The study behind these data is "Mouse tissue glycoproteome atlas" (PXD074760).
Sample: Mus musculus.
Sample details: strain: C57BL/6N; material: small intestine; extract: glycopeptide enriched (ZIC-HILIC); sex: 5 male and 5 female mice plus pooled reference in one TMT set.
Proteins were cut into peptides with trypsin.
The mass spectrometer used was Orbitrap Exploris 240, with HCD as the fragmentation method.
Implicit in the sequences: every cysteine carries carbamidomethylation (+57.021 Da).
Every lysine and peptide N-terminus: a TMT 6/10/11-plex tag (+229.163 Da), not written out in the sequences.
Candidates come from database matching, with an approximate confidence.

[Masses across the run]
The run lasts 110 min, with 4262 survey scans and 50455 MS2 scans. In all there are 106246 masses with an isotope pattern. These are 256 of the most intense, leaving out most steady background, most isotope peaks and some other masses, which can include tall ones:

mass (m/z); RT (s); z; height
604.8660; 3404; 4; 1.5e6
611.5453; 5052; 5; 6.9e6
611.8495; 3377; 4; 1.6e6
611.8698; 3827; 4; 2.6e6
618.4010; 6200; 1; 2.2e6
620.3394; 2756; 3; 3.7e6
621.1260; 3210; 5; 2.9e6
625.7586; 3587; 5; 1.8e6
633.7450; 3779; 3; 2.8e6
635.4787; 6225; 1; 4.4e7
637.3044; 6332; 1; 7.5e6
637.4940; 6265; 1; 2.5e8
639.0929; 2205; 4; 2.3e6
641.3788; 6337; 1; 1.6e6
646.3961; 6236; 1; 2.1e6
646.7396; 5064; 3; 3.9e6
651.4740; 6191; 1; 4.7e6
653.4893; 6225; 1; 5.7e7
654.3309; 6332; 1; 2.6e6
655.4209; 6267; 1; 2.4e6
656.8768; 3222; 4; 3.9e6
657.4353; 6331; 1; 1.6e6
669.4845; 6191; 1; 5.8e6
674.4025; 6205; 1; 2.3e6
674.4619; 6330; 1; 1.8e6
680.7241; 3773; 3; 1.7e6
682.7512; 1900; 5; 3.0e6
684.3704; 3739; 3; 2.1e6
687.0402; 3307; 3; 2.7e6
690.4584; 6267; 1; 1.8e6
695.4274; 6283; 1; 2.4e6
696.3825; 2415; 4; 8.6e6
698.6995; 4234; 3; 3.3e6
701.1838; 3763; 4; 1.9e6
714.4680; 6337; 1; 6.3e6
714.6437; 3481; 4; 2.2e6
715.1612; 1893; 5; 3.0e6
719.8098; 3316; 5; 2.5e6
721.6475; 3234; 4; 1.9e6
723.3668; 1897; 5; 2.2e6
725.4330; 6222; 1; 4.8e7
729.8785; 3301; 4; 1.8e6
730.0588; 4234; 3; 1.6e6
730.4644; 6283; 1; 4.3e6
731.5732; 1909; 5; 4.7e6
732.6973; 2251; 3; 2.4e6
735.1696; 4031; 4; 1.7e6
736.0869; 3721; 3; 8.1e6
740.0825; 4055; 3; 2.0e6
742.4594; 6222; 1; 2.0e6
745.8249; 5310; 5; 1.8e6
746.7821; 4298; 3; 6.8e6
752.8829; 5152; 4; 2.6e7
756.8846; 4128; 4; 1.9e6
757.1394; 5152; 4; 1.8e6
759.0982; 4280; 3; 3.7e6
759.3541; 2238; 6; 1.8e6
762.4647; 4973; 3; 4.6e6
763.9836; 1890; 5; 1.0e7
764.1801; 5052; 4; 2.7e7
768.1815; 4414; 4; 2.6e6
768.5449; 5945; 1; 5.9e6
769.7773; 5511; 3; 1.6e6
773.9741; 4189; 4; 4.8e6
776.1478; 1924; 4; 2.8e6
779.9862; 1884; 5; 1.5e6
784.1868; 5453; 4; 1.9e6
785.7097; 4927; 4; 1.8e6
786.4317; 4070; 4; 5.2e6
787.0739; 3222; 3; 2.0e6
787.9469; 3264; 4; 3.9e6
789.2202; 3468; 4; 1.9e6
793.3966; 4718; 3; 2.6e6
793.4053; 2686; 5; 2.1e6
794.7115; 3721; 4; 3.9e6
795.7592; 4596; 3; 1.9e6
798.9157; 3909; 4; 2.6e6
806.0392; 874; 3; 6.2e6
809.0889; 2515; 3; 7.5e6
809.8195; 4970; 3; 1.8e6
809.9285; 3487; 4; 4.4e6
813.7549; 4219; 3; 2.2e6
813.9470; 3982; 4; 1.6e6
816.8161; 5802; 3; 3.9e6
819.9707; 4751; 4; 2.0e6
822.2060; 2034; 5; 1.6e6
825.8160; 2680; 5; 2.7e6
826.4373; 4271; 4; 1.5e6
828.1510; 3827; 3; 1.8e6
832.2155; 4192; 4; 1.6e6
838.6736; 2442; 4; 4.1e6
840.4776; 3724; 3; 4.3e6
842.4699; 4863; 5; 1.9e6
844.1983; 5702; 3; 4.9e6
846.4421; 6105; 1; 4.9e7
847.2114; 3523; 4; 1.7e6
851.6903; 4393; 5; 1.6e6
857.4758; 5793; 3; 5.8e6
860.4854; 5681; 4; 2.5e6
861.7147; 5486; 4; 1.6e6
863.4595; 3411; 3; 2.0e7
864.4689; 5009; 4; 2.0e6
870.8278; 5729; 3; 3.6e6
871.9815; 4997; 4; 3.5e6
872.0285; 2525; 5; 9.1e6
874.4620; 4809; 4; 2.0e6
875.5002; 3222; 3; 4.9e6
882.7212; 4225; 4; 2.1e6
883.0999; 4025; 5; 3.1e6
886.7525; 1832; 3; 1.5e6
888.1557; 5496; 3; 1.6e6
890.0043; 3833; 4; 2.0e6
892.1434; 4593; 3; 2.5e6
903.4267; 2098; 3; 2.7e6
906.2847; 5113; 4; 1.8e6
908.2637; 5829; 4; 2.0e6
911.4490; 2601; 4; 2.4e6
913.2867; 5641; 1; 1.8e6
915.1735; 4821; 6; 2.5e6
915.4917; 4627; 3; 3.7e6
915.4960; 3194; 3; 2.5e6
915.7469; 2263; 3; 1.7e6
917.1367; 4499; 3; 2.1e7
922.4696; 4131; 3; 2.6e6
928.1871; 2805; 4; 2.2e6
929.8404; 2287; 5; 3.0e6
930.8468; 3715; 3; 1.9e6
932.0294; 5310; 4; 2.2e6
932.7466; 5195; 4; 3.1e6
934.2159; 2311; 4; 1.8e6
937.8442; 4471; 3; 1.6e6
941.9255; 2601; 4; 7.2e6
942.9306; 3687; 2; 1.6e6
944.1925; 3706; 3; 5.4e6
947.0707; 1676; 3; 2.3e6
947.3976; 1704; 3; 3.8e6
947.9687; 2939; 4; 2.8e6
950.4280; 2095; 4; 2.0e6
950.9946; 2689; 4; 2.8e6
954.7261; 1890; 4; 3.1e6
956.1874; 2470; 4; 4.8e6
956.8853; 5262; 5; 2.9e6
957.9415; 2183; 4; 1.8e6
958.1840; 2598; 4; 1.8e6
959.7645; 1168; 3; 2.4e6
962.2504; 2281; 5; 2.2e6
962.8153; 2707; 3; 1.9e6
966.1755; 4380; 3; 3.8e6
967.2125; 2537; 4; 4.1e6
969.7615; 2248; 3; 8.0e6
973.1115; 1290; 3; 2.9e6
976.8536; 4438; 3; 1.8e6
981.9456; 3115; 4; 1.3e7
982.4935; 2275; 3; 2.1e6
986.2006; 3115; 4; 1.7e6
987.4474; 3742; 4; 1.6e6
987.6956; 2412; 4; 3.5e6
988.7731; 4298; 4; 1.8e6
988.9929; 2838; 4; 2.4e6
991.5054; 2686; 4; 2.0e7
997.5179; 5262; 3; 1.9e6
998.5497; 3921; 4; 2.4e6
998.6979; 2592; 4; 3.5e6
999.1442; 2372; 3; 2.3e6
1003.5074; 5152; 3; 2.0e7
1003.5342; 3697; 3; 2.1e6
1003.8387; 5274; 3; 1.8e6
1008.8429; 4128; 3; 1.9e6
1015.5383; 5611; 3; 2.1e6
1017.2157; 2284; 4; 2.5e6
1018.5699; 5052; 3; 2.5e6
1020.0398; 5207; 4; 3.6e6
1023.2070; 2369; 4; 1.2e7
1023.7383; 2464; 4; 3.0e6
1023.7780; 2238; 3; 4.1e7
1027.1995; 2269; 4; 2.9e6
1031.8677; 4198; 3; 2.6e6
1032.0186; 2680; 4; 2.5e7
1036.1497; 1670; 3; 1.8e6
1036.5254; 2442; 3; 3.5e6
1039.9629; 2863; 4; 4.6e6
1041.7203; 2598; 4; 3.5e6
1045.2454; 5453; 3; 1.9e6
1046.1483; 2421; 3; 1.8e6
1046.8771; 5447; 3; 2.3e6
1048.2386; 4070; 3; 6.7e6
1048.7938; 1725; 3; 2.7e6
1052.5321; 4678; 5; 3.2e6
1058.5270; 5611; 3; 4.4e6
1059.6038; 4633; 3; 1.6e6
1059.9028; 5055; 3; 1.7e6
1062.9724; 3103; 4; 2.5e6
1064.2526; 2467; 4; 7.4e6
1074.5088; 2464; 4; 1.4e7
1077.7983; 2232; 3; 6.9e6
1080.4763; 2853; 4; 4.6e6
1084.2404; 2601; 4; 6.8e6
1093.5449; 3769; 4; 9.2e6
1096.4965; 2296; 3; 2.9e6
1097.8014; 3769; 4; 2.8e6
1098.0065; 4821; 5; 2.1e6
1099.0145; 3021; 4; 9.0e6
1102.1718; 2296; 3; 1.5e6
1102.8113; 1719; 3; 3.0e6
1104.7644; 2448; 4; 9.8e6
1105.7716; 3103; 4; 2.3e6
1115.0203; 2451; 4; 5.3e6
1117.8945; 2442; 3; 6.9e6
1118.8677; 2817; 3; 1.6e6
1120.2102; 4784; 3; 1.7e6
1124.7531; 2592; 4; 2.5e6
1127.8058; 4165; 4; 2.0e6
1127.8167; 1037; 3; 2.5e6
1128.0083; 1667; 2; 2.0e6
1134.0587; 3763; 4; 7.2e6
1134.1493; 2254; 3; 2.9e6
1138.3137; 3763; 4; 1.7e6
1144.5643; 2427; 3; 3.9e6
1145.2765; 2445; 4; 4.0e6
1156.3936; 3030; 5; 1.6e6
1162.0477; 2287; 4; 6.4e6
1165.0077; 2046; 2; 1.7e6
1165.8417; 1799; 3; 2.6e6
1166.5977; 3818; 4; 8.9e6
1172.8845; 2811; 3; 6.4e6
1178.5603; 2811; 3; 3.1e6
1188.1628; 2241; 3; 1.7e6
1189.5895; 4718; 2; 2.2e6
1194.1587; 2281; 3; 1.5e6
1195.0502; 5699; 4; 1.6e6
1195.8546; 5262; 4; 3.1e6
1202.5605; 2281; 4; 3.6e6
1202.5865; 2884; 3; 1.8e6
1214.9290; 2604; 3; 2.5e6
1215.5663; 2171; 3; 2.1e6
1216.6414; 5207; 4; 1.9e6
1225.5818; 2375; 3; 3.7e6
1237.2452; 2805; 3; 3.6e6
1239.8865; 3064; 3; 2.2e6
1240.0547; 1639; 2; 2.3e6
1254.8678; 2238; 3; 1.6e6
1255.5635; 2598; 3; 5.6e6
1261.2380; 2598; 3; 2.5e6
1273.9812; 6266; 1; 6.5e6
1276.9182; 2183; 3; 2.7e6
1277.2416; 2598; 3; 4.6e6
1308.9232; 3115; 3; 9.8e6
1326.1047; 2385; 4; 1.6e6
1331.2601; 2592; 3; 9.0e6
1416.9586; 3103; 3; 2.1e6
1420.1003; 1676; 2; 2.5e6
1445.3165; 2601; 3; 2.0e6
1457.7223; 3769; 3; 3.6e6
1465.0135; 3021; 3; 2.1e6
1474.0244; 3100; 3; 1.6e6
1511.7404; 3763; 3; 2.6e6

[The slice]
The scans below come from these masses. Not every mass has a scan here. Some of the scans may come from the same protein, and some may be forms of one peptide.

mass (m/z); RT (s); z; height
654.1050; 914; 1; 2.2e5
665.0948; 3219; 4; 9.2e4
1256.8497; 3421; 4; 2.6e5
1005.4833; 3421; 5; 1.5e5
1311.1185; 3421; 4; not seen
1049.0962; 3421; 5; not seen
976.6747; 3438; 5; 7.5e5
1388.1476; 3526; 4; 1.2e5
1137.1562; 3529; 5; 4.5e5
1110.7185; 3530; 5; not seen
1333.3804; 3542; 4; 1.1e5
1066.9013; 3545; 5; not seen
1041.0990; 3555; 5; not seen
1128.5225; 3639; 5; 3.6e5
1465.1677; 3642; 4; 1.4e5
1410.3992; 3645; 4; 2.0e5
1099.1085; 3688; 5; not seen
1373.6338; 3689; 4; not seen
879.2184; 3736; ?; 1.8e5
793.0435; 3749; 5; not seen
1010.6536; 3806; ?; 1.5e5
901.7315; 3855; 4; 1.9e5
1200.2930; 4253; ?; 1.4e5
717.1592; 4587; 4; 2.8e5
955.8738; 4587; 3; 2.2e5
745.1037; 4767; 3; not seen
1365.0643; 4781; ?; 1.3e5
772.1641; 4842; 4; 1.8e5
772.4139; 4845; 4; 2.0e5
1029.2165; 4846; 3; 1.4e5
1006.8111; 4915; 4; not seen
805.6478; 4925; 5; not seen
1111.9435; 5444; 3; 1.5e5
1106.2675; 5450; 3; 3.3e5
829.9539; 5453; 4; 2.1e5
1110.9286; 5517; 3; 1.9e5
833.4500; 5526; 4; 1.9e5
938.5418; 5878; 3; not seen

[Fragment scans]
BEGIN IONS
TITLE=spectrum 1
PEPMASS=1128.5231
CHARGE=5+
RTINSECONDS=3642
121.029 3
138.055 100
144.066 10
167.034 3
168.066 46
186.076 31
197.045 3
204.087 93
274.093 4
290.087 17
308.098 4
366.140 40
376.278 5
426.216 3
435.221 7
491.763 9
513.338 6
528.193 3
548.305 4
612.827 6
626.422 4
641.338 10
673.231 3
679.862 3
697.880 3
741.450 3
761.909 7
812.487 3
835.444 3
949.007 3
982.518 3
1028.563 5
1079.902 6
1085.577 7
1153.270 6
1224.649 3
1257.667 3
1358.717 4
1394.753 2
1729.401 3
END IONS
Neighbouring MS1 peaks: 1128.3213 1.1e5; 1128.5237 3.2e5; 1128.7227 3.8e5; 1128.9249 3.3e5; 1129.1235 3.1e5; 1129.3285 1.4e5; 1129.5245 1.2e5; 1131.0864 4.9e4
Peak assignments:
376.278	y1
513.338	y2
626.422	y3
741.450	y4
812.487	y5
1028.563	y7
1257.667	y9
1358.717	y10
679.862	y10++
435.221	b6++
982.518	b7
491.763	b7++
548.305	b8++
1224.649	b9
612.827	b9++
641.338	b10++
1394.753	b11
697.880	b11++
761.909	b12++
835.444	b13++
949.007	b15++
426.216	b6-H2O++
138.055	HexNAc fragment
144.066	HexNAc fragment
168.066	HexNAc-2H2O
186.076	HexNAc-H2O
204.087	HexNAc
274.093	NeuAc-H2O
366.140	HexHexNAc
528.193	Hex2HexNAc
1085.577	Y0+++
1153.270	Y1+++
1729.401	Y1++
Best hit: GDTHTQILEGLQFNLTQTSEADIHK, glycosylated (about 2384 Da of glycan, composition uncertain) (0.90)
From: Alpha-1-antitrypsin 1-2 (Serpina1b, P22599) (or a close relative)

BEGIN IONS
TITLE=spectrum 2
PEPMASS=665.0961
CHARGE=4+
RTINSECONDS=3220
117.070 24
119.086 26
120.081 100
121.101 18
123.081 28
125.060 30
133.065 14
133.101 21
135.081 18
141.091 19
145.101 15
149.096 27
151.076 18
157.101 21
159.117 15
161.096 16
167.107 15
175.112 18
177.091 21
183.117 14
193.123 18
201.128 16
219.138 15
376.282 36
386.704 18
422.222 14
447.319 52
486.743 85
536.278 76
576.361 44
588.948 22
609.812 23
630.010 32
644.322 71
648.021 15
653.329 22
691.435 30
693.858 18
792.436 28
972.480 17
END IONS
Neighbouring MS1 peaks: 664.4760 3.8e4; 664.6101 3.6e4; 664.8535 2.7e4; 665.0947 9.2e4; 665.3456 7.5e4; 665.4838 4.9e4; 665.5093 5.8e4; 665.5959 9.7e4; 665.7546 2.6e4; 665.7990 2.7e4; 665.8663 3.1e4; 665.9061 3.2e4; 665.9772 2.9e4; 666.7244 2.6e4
Peak assignments:
376.282	y1
447.319	y2
576.361	y3
792.436	y5
386.704	b4++
422.222	b5++
972.480	b6
486.743	b6++
536.278	b7++
609.812	b8++
653.329	b9++
644.322	b9-H2O++
693.858	b10-H2O++
120.081	imm. F
Best hit: NHYQAEVFSVNFAESEEAK (0.99)
From: Alpha-1-antitrypsin 1-2 (Serpina1b, P22599) (or a close relative)

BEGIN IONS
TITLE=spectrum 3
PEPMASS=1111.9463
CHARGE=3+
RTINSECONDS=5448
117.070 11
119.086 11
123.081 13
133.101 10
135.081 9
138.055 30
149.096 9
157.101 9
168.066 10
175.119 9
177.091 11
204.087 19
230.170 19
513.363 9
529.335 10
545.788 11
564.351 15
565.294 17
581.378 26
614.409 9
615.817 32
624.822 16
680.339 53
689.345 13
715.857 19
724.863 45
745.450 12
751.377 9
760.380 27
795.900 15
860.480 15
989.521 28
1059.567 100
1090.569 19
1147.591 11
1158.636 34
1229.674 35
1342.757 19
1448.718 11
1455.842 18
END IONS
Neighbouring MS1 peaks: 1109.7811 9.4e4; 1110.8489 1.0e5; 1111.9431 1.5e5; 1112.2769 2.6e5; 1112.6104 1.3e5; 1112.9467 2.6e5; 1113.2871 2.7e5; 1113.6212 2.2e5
Peak assignments:
175.119	y1
581.378	y5
513.363	b3
614.409	b4
745.450	b5
860.480	b6
989.521	b7
1090.569	b8
1147.591	b9
1448.718	b12
564.351	y5-NH3
230.170	intact tag
Best hit: AVLTMDETGTEAAAATVLLAVPYSM(+15.99)PPIVR isolated at M+1 (0.85) / something else (0.15)
From: a variant or close relative of Alpha-1-antitrypsin 1-2 (Serpina1b, P22599)

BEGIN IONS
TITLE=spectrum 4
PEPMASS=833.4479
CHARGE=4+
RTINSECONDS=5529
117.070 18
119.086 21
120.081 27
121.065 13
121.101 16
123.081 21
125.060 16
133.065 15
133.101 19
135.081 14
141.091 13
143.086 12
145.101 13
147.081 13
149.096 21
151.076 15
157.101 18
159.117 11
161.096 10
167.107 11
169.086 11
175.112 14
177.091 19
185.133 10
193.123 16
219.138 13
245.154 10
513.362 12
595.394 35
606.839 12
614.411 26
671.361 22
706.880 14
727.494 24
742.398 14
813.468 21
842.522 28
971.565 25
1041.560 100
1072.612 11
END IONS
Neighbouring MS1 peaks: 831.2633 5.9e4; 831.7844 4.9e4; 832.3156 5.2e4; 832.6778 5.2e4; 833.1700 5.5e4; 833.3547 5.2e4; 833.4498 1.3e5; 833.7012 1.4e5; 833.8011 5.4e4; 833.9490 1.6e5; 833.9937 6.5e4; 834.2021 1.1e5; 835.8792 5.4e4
Peak assignments:
595.394	y5
813.468	y7
1041.560	y9
513.362	b3
614.411	b4
727.494	b5
842.522	b6
971.565	b7
1072.612	b8
120.081	imm. F
Best hit: AVLTIDETGTEAAAATVFEAVPMSMPPILR (0.90)
From: Alpha-1-antitrypsin 1-2 (Serpina1b, P22599)

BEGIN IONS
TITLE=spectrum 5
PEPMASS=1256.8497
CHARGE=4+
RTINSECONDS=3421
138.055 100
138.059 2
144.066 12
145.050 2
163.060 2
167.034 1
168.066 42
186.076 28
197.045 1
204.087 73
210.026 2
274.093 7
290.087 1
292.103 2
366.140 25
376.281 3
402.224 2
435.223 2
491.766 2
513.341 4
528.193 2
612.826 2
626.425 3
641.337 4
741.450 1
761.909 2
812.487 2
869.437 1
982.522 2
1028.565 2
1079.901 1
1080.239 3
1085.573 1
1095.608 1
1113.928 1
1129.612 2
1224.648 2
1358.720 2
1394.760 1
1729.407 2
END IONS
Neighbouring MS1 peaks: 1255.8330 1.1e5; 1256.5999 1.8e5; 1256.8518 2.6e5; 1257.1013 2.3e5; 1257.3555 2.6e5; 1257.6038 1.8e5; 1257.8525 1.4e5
Peak assignments:
376.281	y1
513.341	y2
626.425	y3
741.450	y4
812.487	y5
1028.565	y7
1129.612	y8
1358.720	y10
402.224	b2
869.437	b6
435.223	b6++
982.522	b7
491.766	b7++
1095.608	b8
1224.648	b9
612.826	b9++
641.337	b10++
1394.760	b11
761.909	b12++
138.055	HexNAc fragment
144.066	HexNAc fragment
168.066	HexNAc-2H2O
186.076	HexNAc-H2O
204.087	HexNAc
366.140	HexHexNAc
528.193	Hex2HexNAc
1085.573	Y0+++
1729.407	Y1++
Best hit: GDTHTQILEGLQFNLTQTSEADIHK, glycosylated (about 1769 Da of glycan, composition uncertain), taking the precursor as the M+1 isotope peak (0.90)
From: Alpha-1-antitrypsin 1-2 (Serpina1b, P22599) (or a close relative)

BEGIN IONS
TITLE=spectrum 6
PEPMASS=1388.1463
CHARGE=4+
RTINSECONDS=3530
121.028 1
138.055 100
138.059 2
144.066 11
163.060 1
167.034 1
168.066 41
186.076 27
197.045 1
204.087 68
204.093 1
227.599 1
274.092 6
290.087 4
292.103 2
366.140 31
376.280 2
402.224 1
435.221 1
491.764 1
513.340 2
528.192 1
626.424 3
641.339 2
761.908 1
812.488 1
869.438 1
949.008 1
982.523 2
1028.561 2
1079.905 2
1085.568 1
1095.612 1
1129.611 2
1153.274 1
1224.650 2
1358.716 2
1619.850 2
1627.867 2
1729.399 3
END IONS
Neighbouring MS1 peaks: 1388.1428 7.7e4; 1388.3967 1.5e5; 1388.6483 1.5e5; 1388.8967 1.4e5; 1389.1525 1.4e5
Peak assignments: no assignments
Best hit: not identified

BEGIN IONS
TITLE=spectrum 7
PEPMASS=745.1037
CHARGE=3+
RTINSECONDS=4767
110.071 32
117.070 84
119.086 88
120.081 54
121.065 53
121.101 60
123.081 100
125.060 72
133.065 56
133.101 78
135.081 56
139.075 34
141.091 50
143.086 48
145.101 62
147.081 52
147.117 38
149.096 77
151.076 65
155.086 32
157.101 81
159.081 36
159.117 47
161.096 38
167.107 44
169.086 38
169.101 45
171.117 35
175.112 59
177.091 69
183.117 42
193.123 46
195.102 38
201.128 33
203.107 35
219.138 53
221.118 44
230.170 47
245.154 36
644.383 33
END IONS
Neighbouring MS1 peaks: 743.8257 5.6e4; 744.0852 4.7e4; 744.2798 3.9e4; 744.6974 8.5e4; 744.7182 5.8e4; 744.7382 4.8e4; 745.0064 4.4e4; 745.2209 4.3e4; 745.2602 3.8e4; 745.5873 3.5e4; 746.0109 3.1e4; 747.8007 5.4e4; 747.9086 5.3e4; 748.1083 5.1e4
Peak assignments:
644.383	b4
120.081	imm. F
230.170	intact tag
Best hit: LDSVIEFSIQDSLLIRR (0.60) / something else (0.40)
From: Adenylate kinase 2, mitochondrial (Ak2, Q9WTP6), if the peptide is right

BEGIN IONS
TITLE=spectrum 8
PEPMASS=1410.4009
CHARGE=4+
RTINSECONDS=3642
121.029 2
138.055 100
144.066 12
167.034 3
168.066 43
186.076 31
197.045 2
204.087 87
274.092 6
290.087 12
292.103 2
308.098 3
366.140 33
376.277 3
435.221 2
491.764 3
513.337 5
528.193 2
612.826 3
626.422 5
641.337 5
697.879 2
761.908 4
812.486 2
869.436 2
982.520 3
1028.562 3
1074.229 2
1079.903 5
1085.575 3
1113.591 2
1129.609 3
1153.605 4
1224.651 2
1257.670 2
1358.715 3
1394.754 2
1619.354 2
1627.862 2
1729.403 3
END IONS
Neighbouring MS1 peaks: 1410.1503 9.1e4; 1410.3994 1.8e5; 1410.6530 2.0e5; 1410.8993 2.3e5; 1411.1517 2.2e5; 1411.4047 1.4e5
Peak assignments:
376.277	y1
513.337	y2
626.422	y3
812.486	y5
1028.562	y7
1129.609	y8
1257.670	y9
1358.715	y10
869.436	b6
435.221	b6++
982.520	b7
491.764	b7++
1224.651	b9
612.826	b9++
641.337	b10++
1394.754	b11
697.879	b11++
761.908	b12++
138.055	HexNAc fragment
144.066	HexNAc fragment
168.066	HexNAc-2H2O
186.076	HexNAc-H2O
204.087	HexNAc
274.092	NeuAc-H2O
292.103	NeuAc
366.140	HexHexNAc
528.193	Hex2HexNAc
1085.575	Y0+++
1627.862	Y0++
1729.403	Y1++
Best hit: GDTHTQILEGLQFNLTQTSEADIHK, glycosylated (about 2384 Da of glycan, composition uncertain) (0.90)
From: Alpha-1-antitrypsin 1-2 (Serpina1b, P22599) (or a close relative)

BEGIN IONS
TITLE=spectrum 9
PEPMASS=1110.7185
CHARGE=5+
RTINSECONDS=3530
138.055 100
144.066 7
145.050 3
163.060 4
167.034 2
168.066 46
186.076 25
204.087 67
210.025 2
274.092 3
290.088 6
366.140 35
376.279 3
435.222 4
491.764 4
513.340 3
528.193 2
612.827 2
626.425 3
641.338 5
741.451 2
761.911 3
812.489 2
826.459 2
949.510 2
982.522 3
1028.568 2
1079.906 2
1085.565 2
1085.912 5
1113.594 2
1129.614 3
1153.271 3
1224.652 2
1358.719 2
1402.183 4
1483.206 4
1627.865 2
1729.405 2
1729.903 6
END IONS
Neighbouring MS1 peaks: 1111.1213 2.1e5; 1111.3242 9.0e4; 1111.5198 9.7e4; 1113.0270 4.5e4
Peak assignments:
376.279	y1
513.340	y2
626.425	y3
741.451	y4
812.489	y5
1028.568	y7
1129.614	y8
1358.719	y10
435.222	b6++
982.522	b7
491.764	b7++
1224.652	b9
612.827	b9++
641.338	b10++
761.911	b12++
138.055	HexNAc fragment
144.066	HexNAc fragment
168.066	HexNAc-2H2O
186.076	HexNAc-H2O
204.087	HexNAc
290.088	NeuGc-H2O
366.140	HexHexNAc
528.193	Hex2HexNAc
1153.271	Y1+++
1627.865	Y0++
1729.405	Y1++
1729.903	Y1++ 13C
Best hit: GDTHTQILEGLQFNLTQTSEADIHK, glycosylated (about 2295 Da of glycan, composition uncertain) (0.90)
From: Alpha-1-antitrypsin 1-2 (Serpina1b, P22599) (or a close relative)

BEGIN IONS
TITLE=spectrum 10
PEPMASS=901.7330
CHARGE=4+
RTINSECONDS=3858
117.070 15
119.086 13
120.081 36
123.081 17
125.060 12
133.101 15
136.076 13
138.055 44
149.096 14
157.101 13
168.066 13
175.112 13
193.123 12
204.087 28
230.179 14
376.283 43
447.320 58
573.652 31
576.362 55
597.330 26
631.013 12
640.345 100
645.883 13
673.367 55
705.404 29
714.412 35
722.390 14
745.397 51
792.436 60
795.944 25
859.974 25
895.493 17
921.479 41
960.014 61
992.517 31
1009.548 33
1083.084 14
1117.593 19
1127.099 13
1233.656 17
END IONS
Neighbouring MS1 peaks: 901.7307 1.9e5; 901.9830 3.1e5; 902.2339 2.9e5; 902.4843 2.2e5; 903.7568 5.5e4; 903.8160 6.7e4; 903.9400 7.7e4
Compared with scan 2, the neutral mass is about 946.55 Da heavier. Shared peaks include that scan's y1, y2, y3 and y5. Shifted by that mass, divided by the ion's charge: that scan's b4++ to 859.974 (b10++ here), b5++ to 895.493 (b11++ here), b6++ to 960.014 (b12++ here), b7++ to 1009.548 (b13++ here), b8++ to 1083.084 (b14++ here).
Peak assignments:
376.283	y1
447.320	y2
576.362	y3
705.404	y4
792.436	y5
921.479	y6
992.517	y7
645.883	b7++
714.412	b8++
795.944	b9++
859.974	b10++
573.652	b10+++
895.493	b11++
597.330	b11+++
960.014	b12++
640.345	b12+++
1009.548	b13++
673.367	b13+++
1083.084	b14++
722.390	b14+++
1117.593	b15-H2O++
120.081	imm. F
136.076	imm. Y
Best hit: FLEEAKNHYQAEVFSVNFAESEEAK (0.99)
From: Alpha-1-antitrypsin 1-2 (Serpina1b, P22599) (or a close relative)

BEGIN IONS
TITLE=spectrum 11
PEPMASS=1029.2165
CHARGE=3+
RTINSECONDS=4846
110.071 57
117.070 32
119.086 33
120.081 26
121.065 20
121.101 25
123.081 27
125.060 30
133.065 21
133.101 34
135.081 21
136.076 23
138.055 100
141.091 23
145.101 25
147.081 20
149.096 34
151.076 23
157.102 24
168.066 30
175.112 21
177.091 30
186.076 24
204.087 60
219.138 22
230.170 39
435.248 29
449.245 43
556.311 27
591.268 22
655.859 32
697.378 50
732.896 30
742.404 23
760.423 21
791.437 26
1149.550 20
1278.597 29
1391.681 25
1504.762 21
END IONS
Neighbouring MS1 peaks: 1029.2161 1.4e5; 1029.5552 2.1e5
Peak assignments:
591.268	y5
1149.550	y10
1278.597	y11
1391.681	y12
1504.762	y13
760.423	b5
449.245	b6++
556.311	b8++
655.859	b10++
791.437	b13++
697.378	b11-H2O++
732.896	b12-H2O++
110.071	imm. H
230.170	intact tag
Best hit: IVGCTHITAQTAVLIETLCALGAQCR (0.90)
From: S-adenosylhomocysteine hydrolase-like protein 1 (Ahcyl1, Q80SW1)

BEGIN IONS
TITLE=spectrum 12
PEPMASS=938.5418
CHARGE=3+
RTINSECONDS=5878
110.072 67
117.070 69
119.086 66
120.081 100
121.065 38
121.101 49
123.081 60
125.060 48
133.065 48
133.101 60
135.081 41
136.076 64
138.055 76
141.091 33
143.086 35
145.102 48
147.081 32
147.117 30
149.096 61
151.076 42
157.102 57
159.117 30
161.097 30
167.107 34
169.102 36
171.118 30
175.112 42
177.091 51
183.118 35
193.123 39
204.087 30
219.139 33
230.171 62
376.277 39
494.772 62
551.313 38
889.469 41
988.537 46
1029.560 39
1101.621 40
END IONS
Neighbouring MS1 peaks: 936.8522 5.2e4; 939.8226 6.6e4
Peak assignments:
376.277	y1
1029.560	y8
889.469	b6
988.537	b7
1101.621	b8
136.076	imm. Y
230.171	intact tag
Best hit: MDNSVLVLIVGLSTIGAGAYAYK (0.60) / something else (0.40)
From: Apoptosis-inducing factor 1, mitochondrial (Aifm1, Q9Z0X1), if the peptide is right

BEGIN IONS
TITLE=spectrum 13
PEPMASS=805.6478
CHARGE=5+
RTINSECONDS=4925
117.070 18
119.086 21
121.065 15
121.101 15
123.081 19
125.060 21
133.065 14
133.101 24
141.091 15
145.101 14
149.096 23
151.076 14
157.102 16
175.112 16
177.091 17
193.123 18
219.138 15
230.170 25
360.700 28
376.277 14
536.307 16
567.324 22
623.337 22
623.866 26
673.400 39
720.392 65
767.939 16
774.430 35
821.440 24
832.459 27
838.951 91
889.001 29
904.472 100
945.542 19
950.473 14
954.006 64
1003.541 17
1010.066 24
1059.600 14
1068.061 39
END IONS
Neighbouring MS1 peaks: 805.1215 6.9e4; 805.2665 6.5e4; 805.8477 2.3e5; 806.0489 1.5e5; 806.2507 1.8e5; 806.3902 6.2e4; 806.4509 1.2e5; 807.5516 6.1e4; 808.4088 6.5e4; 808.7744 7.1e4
Peak assignments:
376.277	y1
536.307	y2
623.337	y3
720.392	y4
360.700	y4++
821.440	y5
767.939	y9++
832.459	y10++
889.001	y11++
945.542	y12++
1010.066	y13++
1059.600	y14++
567.324	b7++
623.866	b8++
673.400	b9++
774.430	b11++
838.951	b12++
904.472	b13++
954.006	b14++
1003.541	b15++
1068.061	b16++
230.170	intact tag
Best hit: ATMDAGKLVSDEMVVELIEKNLETPSCK (0.99)
From: Adenylate kinase 2, mitochondrial (Ak2, Q9WTP6)

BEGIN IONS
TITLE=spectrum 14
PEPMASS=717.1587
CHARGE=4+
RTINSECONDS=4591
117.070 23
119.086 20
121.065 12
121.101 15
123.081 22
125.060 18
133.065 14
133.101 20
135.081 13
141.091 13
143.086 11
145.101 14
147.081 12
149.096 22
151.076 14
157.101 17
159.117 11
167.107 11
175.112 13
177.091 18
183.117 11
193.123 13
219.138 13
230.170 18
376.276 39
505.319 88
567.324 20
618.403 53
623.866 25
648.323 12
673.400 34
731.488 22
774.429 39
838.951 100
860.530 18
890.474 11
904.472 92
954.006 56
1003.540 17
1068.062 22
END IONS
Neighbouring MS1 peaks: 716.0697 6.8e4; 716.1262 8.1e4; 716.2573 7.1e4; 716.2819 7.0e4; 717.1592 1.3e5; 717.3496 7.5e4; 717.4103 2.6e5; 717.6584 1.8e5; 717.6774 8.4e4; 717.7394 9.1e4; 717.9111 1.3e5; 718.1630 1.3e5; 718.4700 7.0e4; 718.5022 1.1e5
Compared with scan 13, this peptide measures about 1158.60 Da lighter. Recurring here: that scan's b9++, b11++, b12++, b13++, b14++, b15++, b16++ and y1.
Peak assignments:
376.276	y1
505.319	y2
618.403	y3
731.488	y4
860.530	y5
648.323	b4
567.324	b7++
623.866	b8++
673.400	b9++
774.429	b11++
838.951	b12++
904.472	b13++
954.006	b14++
1003.540	b15++
1068.062	b16++
230.170	intact tag
Best hit: ATMDAGKLVSDEMVVELIEK (0.99)
From: Adenylate kinase 2, mitochondrial (Ak2, Q9WTP6)

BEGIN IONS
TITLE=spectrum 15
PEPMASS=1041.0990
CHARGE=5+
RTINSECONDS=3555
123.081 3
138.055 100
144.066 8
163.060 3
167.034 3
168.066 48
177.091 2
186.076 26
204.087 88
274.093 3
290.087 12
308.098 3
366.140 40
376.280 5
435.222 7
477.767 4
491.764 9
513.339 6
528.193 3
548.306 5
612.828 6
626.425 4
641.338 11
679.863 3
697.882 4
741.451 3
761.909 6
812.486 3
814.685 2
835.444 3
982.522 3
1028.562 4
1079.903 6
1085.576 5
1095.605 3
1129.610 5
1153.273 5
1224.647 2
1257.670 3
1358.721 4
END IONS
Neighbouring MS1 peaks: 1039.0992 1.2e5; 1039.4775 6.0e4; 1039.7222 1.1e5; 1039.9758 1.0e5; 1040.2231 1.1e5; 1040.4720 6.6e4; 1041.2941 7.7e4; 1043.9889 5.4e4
Peak assignments:
376.280	y1
513.339	y2
626.425	y3
741.451	y4
812.486	y5
1028.562	y7
1129.610	y8
1257.670	y9
1358.721	y10
679.863	y10++
435.222	b6++
982.522	b7
491.764	b7++
1095.605	b8
548.306	b8++
1224.647	b9
612.828	b9++
641.338	b10++
697.882	b11++
761.909	b12++
835.444	b13++
138.055	HexNAc fragment
144.066	HexNAc fragment
168.066	HexNAc-2H2O
186.076	HexNAc-H2O
204.087	HexNAc
366.140	HexHexNAc
528.193	Hex2HexNAc
1085.576	Y0+++
1153.273	Y1+++
Best hit: GDTHTQILEGLQFNLTQTSEADIHK, glycosylated (about 1947 Da of glycan, composition uncertain) (0.90)
From: Alpha-1-antitrypsin 1-2 (Serpina1b, P22599) (or a close relative)

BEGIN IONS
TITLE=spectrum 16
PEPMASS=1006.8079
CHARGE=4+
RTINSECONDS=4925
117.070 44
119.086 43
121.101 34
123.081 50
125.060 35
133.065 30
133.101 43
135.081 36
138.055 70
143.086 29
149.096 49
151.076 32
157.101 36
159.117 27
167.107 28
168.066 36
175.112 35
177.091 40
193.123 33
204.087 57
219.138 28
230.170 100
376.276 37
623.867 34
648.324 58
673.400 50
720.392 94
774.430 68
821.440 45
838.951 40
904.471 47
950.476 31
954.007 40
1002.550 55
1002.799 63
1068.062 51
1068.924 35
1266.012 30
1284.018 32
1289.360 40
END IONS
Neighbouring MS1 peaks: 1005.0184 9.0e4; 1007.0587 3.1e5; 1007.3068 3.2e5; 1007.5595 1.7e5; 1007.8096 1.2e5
The same neutral mass as scan 13, in a different charge state and at about the same time. Shared peaks include scan 13's b11++, b12++, b13++, b14++, b16++, y1, y4 and y5.
Peak assignments:
376.276	y1
720.392	y4
821.440	y5
950.476	y6
648.324	b4
623.867	b8++
673.400	b9++
774.430	b11++
838.951	b12++
904.471	b13++
954.007	b14++
1068.062	b16++
1002.550	prec-NH3++++
230.170	intact tag
1002.799	prec-NH3++++ 13C
Best hit: ATMDAGKLVSDEMVVELIEKNLETPSCK (0.90)
From: Adenylate kinase 2, mitochondrial (Ak2, Q9WTP6)

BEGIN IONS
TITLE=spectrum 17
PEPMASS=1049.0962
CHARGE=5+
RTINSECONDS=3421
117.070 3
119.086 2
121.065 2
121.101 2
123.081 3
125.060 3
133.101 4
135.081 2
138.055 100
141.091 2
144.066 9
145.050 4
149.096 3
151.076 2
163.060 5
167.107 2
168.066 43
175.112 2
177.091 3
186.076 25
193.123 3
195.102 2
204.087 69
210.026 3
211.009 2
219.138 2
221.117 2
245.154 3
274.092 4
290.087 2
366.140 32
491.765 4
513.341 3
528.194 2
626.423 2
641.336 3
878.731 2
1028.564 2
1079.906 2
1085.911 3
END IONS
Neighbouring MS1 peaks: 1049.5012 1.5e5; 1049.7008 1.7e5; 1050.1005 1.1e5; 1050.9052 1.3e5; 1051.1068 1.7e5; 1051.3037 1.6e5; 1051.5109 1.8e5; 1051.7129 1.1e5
Peak assignments: no assignments
Best hit: no peptide assigned

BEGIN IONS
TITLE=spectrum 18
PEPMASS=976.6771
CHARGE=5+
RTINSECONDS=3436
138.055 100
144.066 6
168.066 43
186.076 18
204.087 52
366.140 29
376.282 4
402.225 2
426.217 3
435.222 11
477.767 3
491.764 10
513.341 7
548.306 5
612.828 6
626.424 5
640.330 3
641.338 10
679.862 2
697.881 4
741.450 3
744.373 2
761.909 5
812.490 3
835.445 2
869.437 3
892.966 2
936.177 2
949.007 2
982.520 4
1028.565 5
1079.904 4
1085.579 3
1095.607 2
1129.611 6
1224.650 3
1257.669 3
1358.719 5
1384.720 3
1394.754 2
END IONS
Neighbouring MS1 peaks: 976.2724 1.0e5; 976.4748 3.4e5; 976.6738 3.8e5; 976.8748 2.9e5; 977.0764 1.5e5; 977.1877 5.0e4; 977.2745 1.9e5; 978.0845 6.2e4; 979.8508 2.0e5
Peak assignments: no assignments
Best hit: no confident match

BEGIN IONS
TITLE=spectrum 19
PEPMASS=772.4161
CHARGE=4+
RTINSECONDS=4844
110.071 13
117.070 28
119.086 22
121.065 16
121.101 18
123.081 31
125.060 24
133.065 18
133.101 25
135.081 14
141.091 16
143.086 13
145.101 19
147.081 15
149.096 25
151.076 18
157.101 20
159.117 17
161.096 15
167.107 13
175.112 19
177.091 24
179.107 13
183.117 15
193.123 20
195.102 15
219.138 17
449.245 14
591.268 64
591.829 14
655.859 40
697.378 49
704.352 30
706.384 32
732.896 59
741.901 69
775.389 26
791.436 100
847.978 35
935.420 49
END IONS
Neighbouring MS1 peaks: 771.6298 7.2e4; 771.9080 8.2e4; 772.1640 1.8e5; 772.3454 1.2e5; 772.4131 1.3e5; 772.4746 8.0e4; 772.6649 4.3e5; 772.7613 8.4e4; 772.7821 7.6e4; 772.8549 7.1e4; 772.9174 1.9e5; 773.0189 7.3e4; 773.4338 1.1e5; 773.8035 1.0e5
Peak assignments:
591.268	y5
704.352	y6
775.389	y7
935.420	y8
449.245	b6++
591.829	b9++
655.859	b10++
706.384	b11++
741.901	b12++
791.436	b13++
847.978	b14++
697.378	b11-H2O++
732.896	b12-H2O++
110.071	imm. H
Best hit: IVGCTHITAQTAVLIETLCALGAQCR isolated at M+1 (0.90)
From: S-adenosylhomocysteine hydrolase-like protein 1 (Ahcyl1, Q80SW1)

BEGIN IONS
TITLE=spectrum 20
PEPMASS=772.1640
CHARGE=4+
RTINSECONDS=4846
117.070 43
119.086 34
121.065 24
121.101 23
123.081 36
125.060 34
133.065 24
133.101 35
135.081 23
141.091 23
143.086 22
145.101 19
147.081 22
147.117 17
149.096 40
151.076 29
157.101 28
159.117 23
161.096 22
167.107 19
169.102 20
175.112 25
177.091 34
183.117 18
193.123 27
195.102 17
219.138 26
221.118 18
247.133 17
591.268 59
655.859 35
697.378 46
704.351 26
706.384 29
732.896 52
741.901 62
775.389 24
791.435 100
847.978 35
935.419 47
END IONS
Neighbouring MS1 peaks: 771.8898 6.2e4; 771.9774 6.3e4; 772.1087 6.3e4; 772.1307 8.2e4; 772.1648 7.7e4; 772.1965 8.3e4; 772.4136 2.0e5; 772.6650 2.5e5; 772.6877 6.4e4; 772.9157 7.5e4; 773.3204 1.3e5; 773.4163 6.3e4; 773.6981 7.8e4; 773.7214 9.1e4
Same neutral mass as scan 11, in a different charge state and at about the same time. Shared peaks include scan 11's b10++, b13++ and y5.
Peak assignments:
591.268	y5
704.351	y6
775.389	y7
935.419	y8
655.859	b10++
706.384	b11++
741.901	b12++
791.435	b13++
847.978	b14++
697.378	b11-H2O++
732.896	b12-H2O++
Best hit: IVGCTHITAQTAVLIETLCALGAQCR (0.90)
From: S-adenosylhomocysteine hydrolase-like protein 1 (Ahcyl1, Q80SW1)

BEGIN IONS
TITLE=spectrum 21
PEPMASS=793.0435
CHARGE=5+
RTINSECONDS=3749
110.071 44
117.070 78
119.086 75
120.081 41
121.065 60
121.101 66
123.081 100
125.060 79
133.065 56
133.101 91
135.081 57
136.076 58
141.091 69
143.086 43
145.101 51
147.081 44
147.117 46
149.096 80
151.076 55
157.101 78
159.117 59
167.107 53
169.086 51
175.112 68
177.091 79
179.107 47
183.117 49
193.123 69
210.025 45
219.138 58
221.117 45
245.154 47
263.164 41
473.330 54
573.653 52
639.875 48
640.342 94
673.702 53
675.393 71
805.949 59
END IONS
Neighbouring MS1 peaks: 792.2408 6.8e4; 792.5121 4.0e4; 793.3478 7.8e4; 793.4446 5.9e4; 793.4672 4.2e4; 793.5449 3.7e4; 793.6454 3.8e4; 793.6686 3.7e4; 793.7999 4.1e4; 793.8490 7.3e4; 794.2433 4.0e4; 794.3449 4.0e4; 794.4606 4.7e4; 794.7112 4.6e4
Peak assignments:
639.875	y7++
675.393	y8++
805.949	y10++
573.653	b10+++
640.342	b12+++
110.071	imm. H
120.081	imm. F
136.076	imm. Y
Best hit: FLEEAKNHYQAEVFSVNFAESEEAKK (0.60) / something else (0.40)
From: Alpha-1-antitrypsin 1-2 (Serpina1b, P22599) (or a close relative), if the peptide is right

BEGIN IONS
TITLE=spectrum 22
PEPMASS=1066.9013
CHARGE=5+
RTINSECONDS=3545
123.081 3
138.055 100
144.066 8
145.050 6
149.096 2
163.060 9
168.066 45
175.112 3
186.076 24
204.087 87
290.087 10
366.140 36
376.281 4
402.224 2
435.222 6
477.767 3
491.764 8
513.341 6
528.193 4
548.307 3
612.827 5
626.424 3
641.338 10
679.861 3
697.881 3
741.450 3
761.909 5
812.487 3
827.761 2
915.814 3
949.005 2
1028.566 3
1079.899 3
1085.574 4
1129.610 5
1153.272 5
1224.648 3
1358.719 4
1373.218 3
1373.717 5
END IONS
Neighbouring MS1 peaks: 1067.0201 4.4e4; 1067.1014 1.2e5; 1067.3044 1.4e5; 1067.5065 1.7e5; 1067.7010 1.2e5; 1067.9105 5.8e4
Peak assignments:
376.281	y1
513.341	y2
626.424	y3
741.450	y4
812.487	y5
1028.566	y7
1129.610	y8
1358.719	y10
679.861	y10++
402.224	b2
435.222	b6++
491.764	b7++
548.307	b8++
1224.648	b9
612.827	b9++
641.338	b10++
697.881	b11++
761.909	b12++
949.005	b15++
138.055	HexNAc fragment
144.066	HexNAc fragment
168.066	HexNAc-2H2O
186.076	HexNAc-H2O
204.087	HexNAc
366.140	HexHexNAc
528.193	Hex2HexNAc
1085.574	Y0+++
1153.272	Y1+++
Best hit: GDTHTQILEGLQFNLTQTSEADIHK plus an N-glycan near 2076 Da; its composition is open (0.90)
From: Alpha-1-antitrypsin 1-2 (Serpina1b, P22599) (or a close relative)

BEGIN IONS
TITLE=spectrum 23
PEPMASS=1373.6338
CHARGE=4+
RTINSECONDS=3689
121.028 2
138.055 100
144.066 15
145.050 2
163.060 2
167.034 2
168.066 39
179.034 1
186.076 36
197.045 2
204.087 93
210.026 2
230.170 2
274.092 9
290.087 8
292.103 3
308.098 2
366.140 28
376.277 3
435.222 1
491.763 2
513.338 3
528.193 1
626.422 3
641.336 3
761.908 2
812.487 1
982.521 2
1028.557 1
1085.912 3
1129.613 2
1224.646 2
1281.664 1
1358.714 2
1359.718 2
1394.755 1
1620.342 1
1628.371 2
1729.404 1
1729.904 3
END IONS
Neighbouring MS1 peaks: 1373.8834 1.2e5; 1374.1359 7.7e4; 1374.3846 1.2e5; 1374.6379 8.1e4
Peak assignments: no assignments
Best hit: unassigned

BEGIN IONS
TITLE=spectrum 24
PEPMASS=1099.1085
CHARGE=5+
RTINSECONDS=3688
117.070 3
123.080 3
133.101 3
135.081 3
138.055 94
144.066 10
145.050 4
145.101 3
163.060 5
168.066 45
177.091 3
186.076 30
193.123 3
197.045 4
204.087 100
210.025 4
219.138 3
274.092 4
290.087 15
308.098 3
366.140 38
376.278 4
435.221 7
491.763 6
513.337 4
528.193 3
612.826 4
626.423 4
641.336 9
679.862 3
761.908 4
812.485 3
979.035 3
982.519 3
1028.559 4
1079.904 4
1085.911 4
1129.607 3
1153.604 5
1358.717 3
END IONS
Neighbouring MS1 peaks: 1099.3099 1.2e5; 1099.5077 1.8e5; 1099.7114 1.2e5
Peak assignments: no assignments
Best hit: unidentified

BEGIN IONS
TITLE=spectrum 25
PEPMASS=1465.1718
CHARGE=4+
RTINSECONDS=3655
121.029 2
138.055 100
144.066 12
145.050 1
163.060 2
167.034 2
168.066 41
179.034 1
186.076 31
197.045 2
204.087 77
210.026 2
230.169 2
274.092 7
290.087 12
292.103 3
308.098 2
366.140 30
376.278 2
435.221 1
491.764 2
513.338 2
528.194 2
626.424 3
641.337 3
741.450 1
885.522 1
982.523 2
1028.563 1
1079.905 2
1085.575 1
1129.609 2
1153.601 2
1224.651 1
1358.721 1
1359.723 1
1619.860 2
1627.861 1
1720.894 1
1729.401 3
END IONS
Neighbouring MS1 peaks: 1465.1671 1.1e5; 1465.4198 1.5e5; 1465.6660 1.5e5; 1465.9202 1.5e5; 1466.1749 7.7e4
Peak assignments:
376.278	y1
513.338	y2
626.424	y3
741.450	y4
1028.563	y7
1129.609	y8
1358.721	y10
435.221	b6++
982.523	b7
491.764	b7++
1224.651	b9
641.337	b10++
138.055	HexNAc fragment
144.066	HexNAc fragment
168.066	HexNAc-2H2O
186.076	HexNAc-H2O
204.087	HexNAc
274.092	NeuAc-H2O
292.103	NeuAc
366.140	HexHexNAc
528.194	Hex2HexNAc
1085.575	Y0+++
1627.861	Y0++
1729.401	Y1++
230.169	intact tag
1359.723	y10 13C
Best hit: GDTHTQILEGLQFNLTQTSEADIHK with an N-glycan of about 2603 Da, composition not settled (0.90)
From: Alpha-1-antitrypsin 1-2 (Serpina1b, P22599) (or a close relative)

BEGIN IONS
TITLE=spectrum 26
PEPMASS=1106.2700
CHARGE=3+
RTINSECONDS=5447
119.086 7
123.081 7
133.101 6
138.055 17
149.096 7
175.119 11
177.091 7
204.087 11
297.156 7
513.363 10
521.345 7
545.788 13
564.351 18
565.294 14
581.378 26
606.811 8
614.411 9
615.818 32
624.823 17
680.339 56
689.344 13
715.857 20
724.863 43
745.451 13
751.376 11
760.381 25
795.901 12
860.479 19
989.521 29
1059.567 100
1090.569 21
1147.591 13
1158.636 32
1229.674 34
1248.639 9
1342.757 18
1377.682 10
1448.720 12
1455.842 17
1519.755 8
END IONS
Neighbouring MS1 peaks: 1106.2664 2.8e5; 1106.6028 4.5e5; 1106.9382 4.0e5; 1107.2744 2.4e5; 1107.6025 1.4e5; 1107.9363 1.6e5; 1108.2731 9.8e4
Peak assignments:
175.119	y1
581.378	y5
1059.567	y9
1158.636	y10
1229.674	y11
1342.757	y12
1455.842	y13
513.363	b3
614.411	b4
745.451	b5
860.479	b6
989.521	b7
1090.569	b8
1147.591	b9
1248.639	b10
1377.682	b11
1448.720	b12
1519.755	b13
564.351	y5-NH3
Best hit: AVLTMDETGTEAAAATVLLAVPYSMPPIVR (0.99)
From: a variant or close relative of Alpha-1-antitrypsin 1-2 (Serpina1b, P22599)

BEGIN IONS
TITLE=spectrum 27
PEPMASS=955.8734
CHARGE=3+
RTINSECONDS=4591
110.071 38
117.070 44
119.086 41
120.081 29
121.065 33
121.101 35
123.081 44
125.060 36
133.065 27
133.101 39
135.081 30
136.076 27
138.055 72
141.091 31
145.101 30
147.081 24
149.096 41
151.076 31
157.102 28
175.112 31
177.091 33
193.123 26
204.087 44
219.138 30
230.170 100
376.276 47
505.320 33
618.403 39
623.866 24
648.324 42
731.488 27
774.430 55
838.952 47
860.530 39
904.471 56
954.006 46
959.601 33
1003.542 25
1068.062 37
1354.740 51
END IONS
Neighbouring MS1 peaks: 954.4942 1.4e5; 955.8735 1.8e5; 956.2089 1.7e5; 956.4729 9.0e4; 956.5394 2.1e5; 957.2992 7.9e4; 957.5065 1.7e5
The same neutral mass as scan 14, in a different charge state and at about the same time. The peaks in common include that scan's b14++, b15++, b16++, y1, y2, y3, y4 and y5.
Peak assignments:
376.276	y1
505.320	y2
618.403	y3
731.488	y4
860.530	y5
959.601	y6
648.324	b4
623.866	b8++
774.430	b11++
838.952	b12++
904.471	b13++
954.006	b14++
1003.542	b15++
1068.062	b16++
230.170	intact tag
Best hit: ATMDAGKLVSDEMVVELIEK (0.99)
From: Adenylate kinase 2, mitochondrial (Ak2, Q9WTP6)

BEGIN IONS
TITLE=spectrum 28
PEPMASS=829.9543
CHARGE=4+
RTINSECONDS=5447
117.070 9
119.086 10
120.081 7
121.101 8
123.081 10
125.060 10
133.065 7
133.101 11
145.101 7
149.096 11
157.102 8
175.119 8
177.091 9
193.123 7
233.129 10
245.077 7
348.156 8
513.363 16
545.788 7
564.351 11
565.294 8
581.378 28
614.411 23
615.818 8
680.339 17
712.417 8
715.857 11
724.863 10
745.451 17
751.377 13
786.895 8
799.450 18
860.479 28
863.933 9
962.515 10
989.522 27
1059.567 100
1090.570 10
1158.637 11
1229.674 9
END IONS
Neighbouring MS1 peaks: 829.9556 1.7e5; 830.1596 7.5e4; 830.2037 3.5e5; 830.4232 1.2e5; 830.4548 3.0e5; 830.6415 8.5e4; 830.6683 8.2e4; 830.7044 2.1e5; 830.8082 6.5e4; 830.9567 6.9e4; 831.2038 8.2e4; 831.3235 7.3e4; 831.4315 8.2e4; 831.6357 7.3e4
The same neutral mass as scan 26, in a different charge state and at about the same time. Shared peaks include scan 26's b6, b7, b8, y1, y5, y9, y10 and y11.
Peak assignments:
175.119	y1
581.378	y5
712.417	y6
799.450	y7
962.515	y8
1059.567	y9
1158.637	y10
1229.674	y11
513.363	b3
614.411	b4
745.451	b5
860.479	b6
989.522	b7
1090.570	b8
564.351	y5-NH3
245.077	internal-DE
348.156	internal-PYS
Best hit: AVLTMDETGTEAAAATVLLAVPYSMPPIVR (0.90)
From: a variant or close relative of Alpha-1-antitrypsin 1-2 (Serpina1b, P22599)

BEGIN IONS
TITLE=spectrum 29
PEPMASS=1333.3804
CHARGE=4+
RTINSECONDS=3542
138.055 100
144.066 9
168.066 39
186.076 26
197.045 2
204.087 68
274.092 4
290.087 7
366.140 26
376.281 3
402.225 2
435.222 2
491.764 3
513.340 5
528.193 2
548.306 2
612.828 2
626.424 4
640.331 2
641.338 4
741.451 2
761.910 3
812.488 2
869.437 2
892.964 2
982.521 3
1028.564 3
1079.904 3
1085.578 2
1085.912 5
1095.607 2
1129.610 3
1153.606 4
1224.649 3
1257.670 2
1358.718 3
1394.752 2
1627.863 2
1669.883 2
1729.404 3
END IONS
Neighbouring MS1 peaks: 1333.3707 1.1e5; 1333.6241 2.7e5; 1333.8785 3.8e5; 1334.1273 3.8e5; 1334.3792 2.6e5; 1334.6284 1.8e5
Peak assignments:
376.281	y1
513.340	y2
626.424	y3
741.451	y4
812.488	y5
1028.564	y7
1129.610	y8
1257.670	y9
1358.718	y10
402.225	b2
640.331	b4
869.437	b6
435.222	b6++
982.521	b7
491.764	b7++
1095.607	b8
548.306	b8++
1224.649	b9
612.828	b9++
641.338	b10++
1394.752	b11
761.910	b12++
1669.883	b13
138.055	HexNAc fragment
144.066	HexNAc fragment
168.066	HexNAc-2H2O
186.076	HexNAc-H2O
204.087	HexNAc
274.092	NeuAc-H2O
366.140	HexHexNAc
528.193	Hex2HexNAc
1085.578	Y0+++
1627.863	Y0++
1729.404	Y1++
1085.912	Y0+++ 13C
Best hit: GDTHTQILEGLQFNLTQTSEADIHK carrying about 2076 Da of N-glycan of unsettled composition (0.90)
From: Alpha-1-antitrypsin 1-2 (Serpina1b, P22599) (or a close relative)

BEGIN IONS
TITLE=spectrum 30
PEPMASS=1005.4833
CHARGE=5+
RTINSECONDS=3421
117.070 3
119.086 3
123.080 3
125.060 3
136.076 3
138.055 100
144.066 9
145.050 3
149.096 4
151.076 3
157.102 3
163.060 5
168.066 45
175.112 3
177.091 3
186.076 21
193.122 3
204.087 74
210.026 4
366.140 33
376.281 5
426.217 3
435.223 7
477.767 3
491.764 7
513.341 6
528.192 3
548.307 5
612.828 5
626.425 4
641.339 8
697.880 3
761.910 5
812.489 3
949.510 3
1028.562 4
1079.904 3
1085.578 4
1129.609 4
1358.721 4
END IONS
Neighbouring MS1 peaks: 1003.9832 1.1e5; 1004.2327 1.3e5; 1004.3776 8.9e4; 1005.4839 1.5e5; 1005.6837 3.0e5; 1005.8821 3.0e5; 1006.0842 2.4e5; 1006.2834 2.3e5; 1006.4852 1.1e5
Peak assignments: no assignments
Best hit: no confident match

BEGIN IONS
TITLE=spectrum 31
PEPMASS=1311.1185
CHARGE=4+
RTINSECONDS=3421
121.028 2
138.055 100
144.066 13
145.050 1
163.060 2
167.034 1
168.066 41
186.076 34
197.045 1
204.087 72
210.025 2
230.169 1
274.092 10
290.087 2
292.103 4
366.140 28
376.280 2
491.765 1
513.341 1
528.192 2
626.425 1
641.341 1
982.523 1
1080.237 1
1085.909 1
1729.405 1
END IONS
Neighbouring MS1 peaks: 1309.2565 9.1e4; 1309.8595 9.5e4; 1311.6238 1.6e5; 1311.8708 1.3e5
Peak assignments: no assignments
Best hit: unknown

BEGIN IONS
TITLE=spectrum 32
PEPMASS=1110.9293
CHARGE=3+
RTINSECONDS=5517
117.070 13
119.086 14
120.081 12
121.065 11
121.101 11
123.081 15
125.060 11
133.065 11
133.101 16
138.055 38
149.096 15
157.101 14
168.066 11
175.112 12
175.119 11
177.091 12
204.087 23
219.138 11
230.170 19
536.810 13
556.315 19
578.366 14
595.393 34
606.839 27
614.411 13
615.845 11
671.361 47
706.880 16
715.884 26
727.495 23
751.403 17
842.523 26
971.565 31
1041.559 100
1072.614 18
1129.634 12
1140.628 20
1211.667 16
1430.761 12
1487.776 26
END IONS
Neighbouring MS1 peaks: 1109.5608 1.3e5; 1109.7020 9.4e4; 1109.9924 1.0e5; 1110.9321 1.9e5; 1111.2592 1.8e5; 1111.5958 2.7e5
The same neutral mass as scan 4, in a different charge state and at about the same time. Shared peaks include scan 4's b4, b5, b6, b7, b8, y5 and y9.
Peak assignments:
175.119	y1
595.393	y5
1041.559	y9
1140.628	y10
1211.667	y11
1487.776	y13
614.411	b4
727.495	b5
842.523	b6
971.565	b7
1072.614	b8
1129.634	b9
1430.761	b12
578.366	y5-NH3
120.081	imm. F
230.170	intact tag
Best hit: AVLTIDETGTEAAAATVFEAVPMSMPPILR (0.90)
From: Alpha-1-antitrypsin 1-2 (Serpina1b, P22599)

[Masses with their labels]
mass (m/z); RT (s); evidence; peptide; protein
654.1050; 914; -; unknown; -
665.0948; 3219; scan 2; NHYQAEVFSVNFAESEEAK; Serpina1b (or a close relative)
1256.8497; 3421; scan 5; GDTHTQILEGLQFNLTQTSEADIHK plus an N-glycan near 1769 Da; its composition is open, taking the precursor as the M+1 isotope peak; Serpina1b (or a close relative)
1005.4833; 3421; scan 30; unknown; -
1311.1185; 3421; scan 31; unknown; -
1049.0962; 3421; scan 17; unknown; -
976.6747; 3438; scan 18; unknown; -
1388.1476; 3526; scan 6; unknown; -
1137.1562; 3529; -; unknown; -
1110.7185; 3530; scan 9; GDTHTQILEGLQFNLTQTSEADIHK carrying about 2295 Da of N-glycan of unsettled composition; Serpina1b (or a close relative)
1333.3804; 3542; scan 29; GDTHTQILEGLQFNLTQTSEADIHK, glycosylated (about 2076 Da of glycan, composition uncertain); Serpina1b (or a close relative)
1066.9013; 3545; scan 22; GDTHTQILEGLQFNLTQTSEADIHK carrying about 2076 Da of N-glycan of unsettled composition; Serpina1b (or a close relative)
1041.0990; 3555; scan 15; GDTHTQILEGLQFNLTQTSEADIHK, glycosylated (about 1947 Da of glycan, composition uncertain); Serpina1b (or a close relative)
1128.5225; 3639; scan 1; GDTHTQILEGLQFNLTQTSEADIHK, glycosylated (about 2384 Da of glycan, composition uncertain); Serpina1b (or a close relative)
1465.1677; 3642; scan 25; GDTHTQILEGLQFNLTQTSEADIHK, glycosylated (about 2603 Da of glycan, composition uncertain); Serpina1b (or a close relative)
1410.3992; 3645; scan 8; GDTHTQILEGLQFNLTQTSEADIHK, glycosylated (about 2384 Da of glycan, composition uncertain); Serpina1b (or a close relative)
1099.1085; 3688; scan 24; unknown; -
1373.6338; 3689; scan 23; unknown; -
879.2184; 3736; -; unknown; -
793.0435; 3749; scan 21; FLEEAKNHYQAEVFSVNFAESEEAKK (uncertain); Serpina1b (or a close relative), if the peptide is right
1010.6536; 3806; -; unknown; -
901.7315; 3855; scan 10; FLEEAKNHYQAEVFSVNFAESEEAK; Serpina1b (or a close relative)
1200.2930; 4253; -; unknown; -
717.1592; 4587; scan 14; ATMDAGKLVSDEMVVELIEK; Ak2
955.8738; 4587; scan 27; ATMDAGKLVSDEMVVELIEK; Ak2
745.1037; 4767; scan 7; LDSVIEFSIQDSLLIRR (uncertain); Ak2, if the peptide is right
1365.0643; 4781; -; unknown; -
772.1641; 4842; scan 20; IVGCTHITAQTAVLIETLCALGAQCR; Ahcyl1
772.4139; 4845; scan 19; IVGCTHITAQTAVLIETLCALGAQCR isolated at M+1; Ahcyl1
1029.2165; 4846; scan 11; IVGCTHITAQTAVLIETLCALGAQCR; Ahcyl1
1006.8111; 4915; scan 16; ATMDAGKLVSDEMVVELIEKNLETPSCK; Ak2
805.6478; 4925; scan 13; ATMDAGKLVSDEMVVELIEKNLETPSCK; Ak2
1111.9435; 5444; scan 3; AVLTMDETGTEAAAATVLLAVPYSM(+15.99)PPIVR isolated at M+1; a variant or close relative of Serpina1b
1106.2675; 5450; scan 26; AVLTMDETGTEAAAATVLLAVPYSMPPIVR; a variant or close relative of Serpina1b
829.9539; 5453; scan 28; AVLTMDETGTEAAAATVLLAVPYSMPPIVR; a variant or close relative of Serpina1b
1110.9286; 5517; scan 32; AVLTIDETGTEAAAATVFEAVPMSMPPILR; Serpina1b
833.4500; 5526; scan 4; AVLTIDETGTEAAAATVFEAVPMSMPPILR; Serpina1b
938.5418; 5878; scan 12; MDNSVLVLIVGLSTIGAGAYAYK (uncertain); Aifm1, if the peptide is right

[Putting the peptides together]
- Scans 1, 2, 3, 4, 5, 8, 9, 10, 15, 22, 25, 26, 28, 29 and 32: 5 peptides of Alpha-1-antitrypsin 1-2 (Serpina1b, P22599) or of its close relatives. Scan 21 may belong here too.
- Scans 13, 14, 16 and 27: 2 peptides of Adenylate kinase 2, mitochondrial (Ak2, Q9WTP6). These scans cover residues 66-93 of its 239 residues. Scan 7 may belong here too.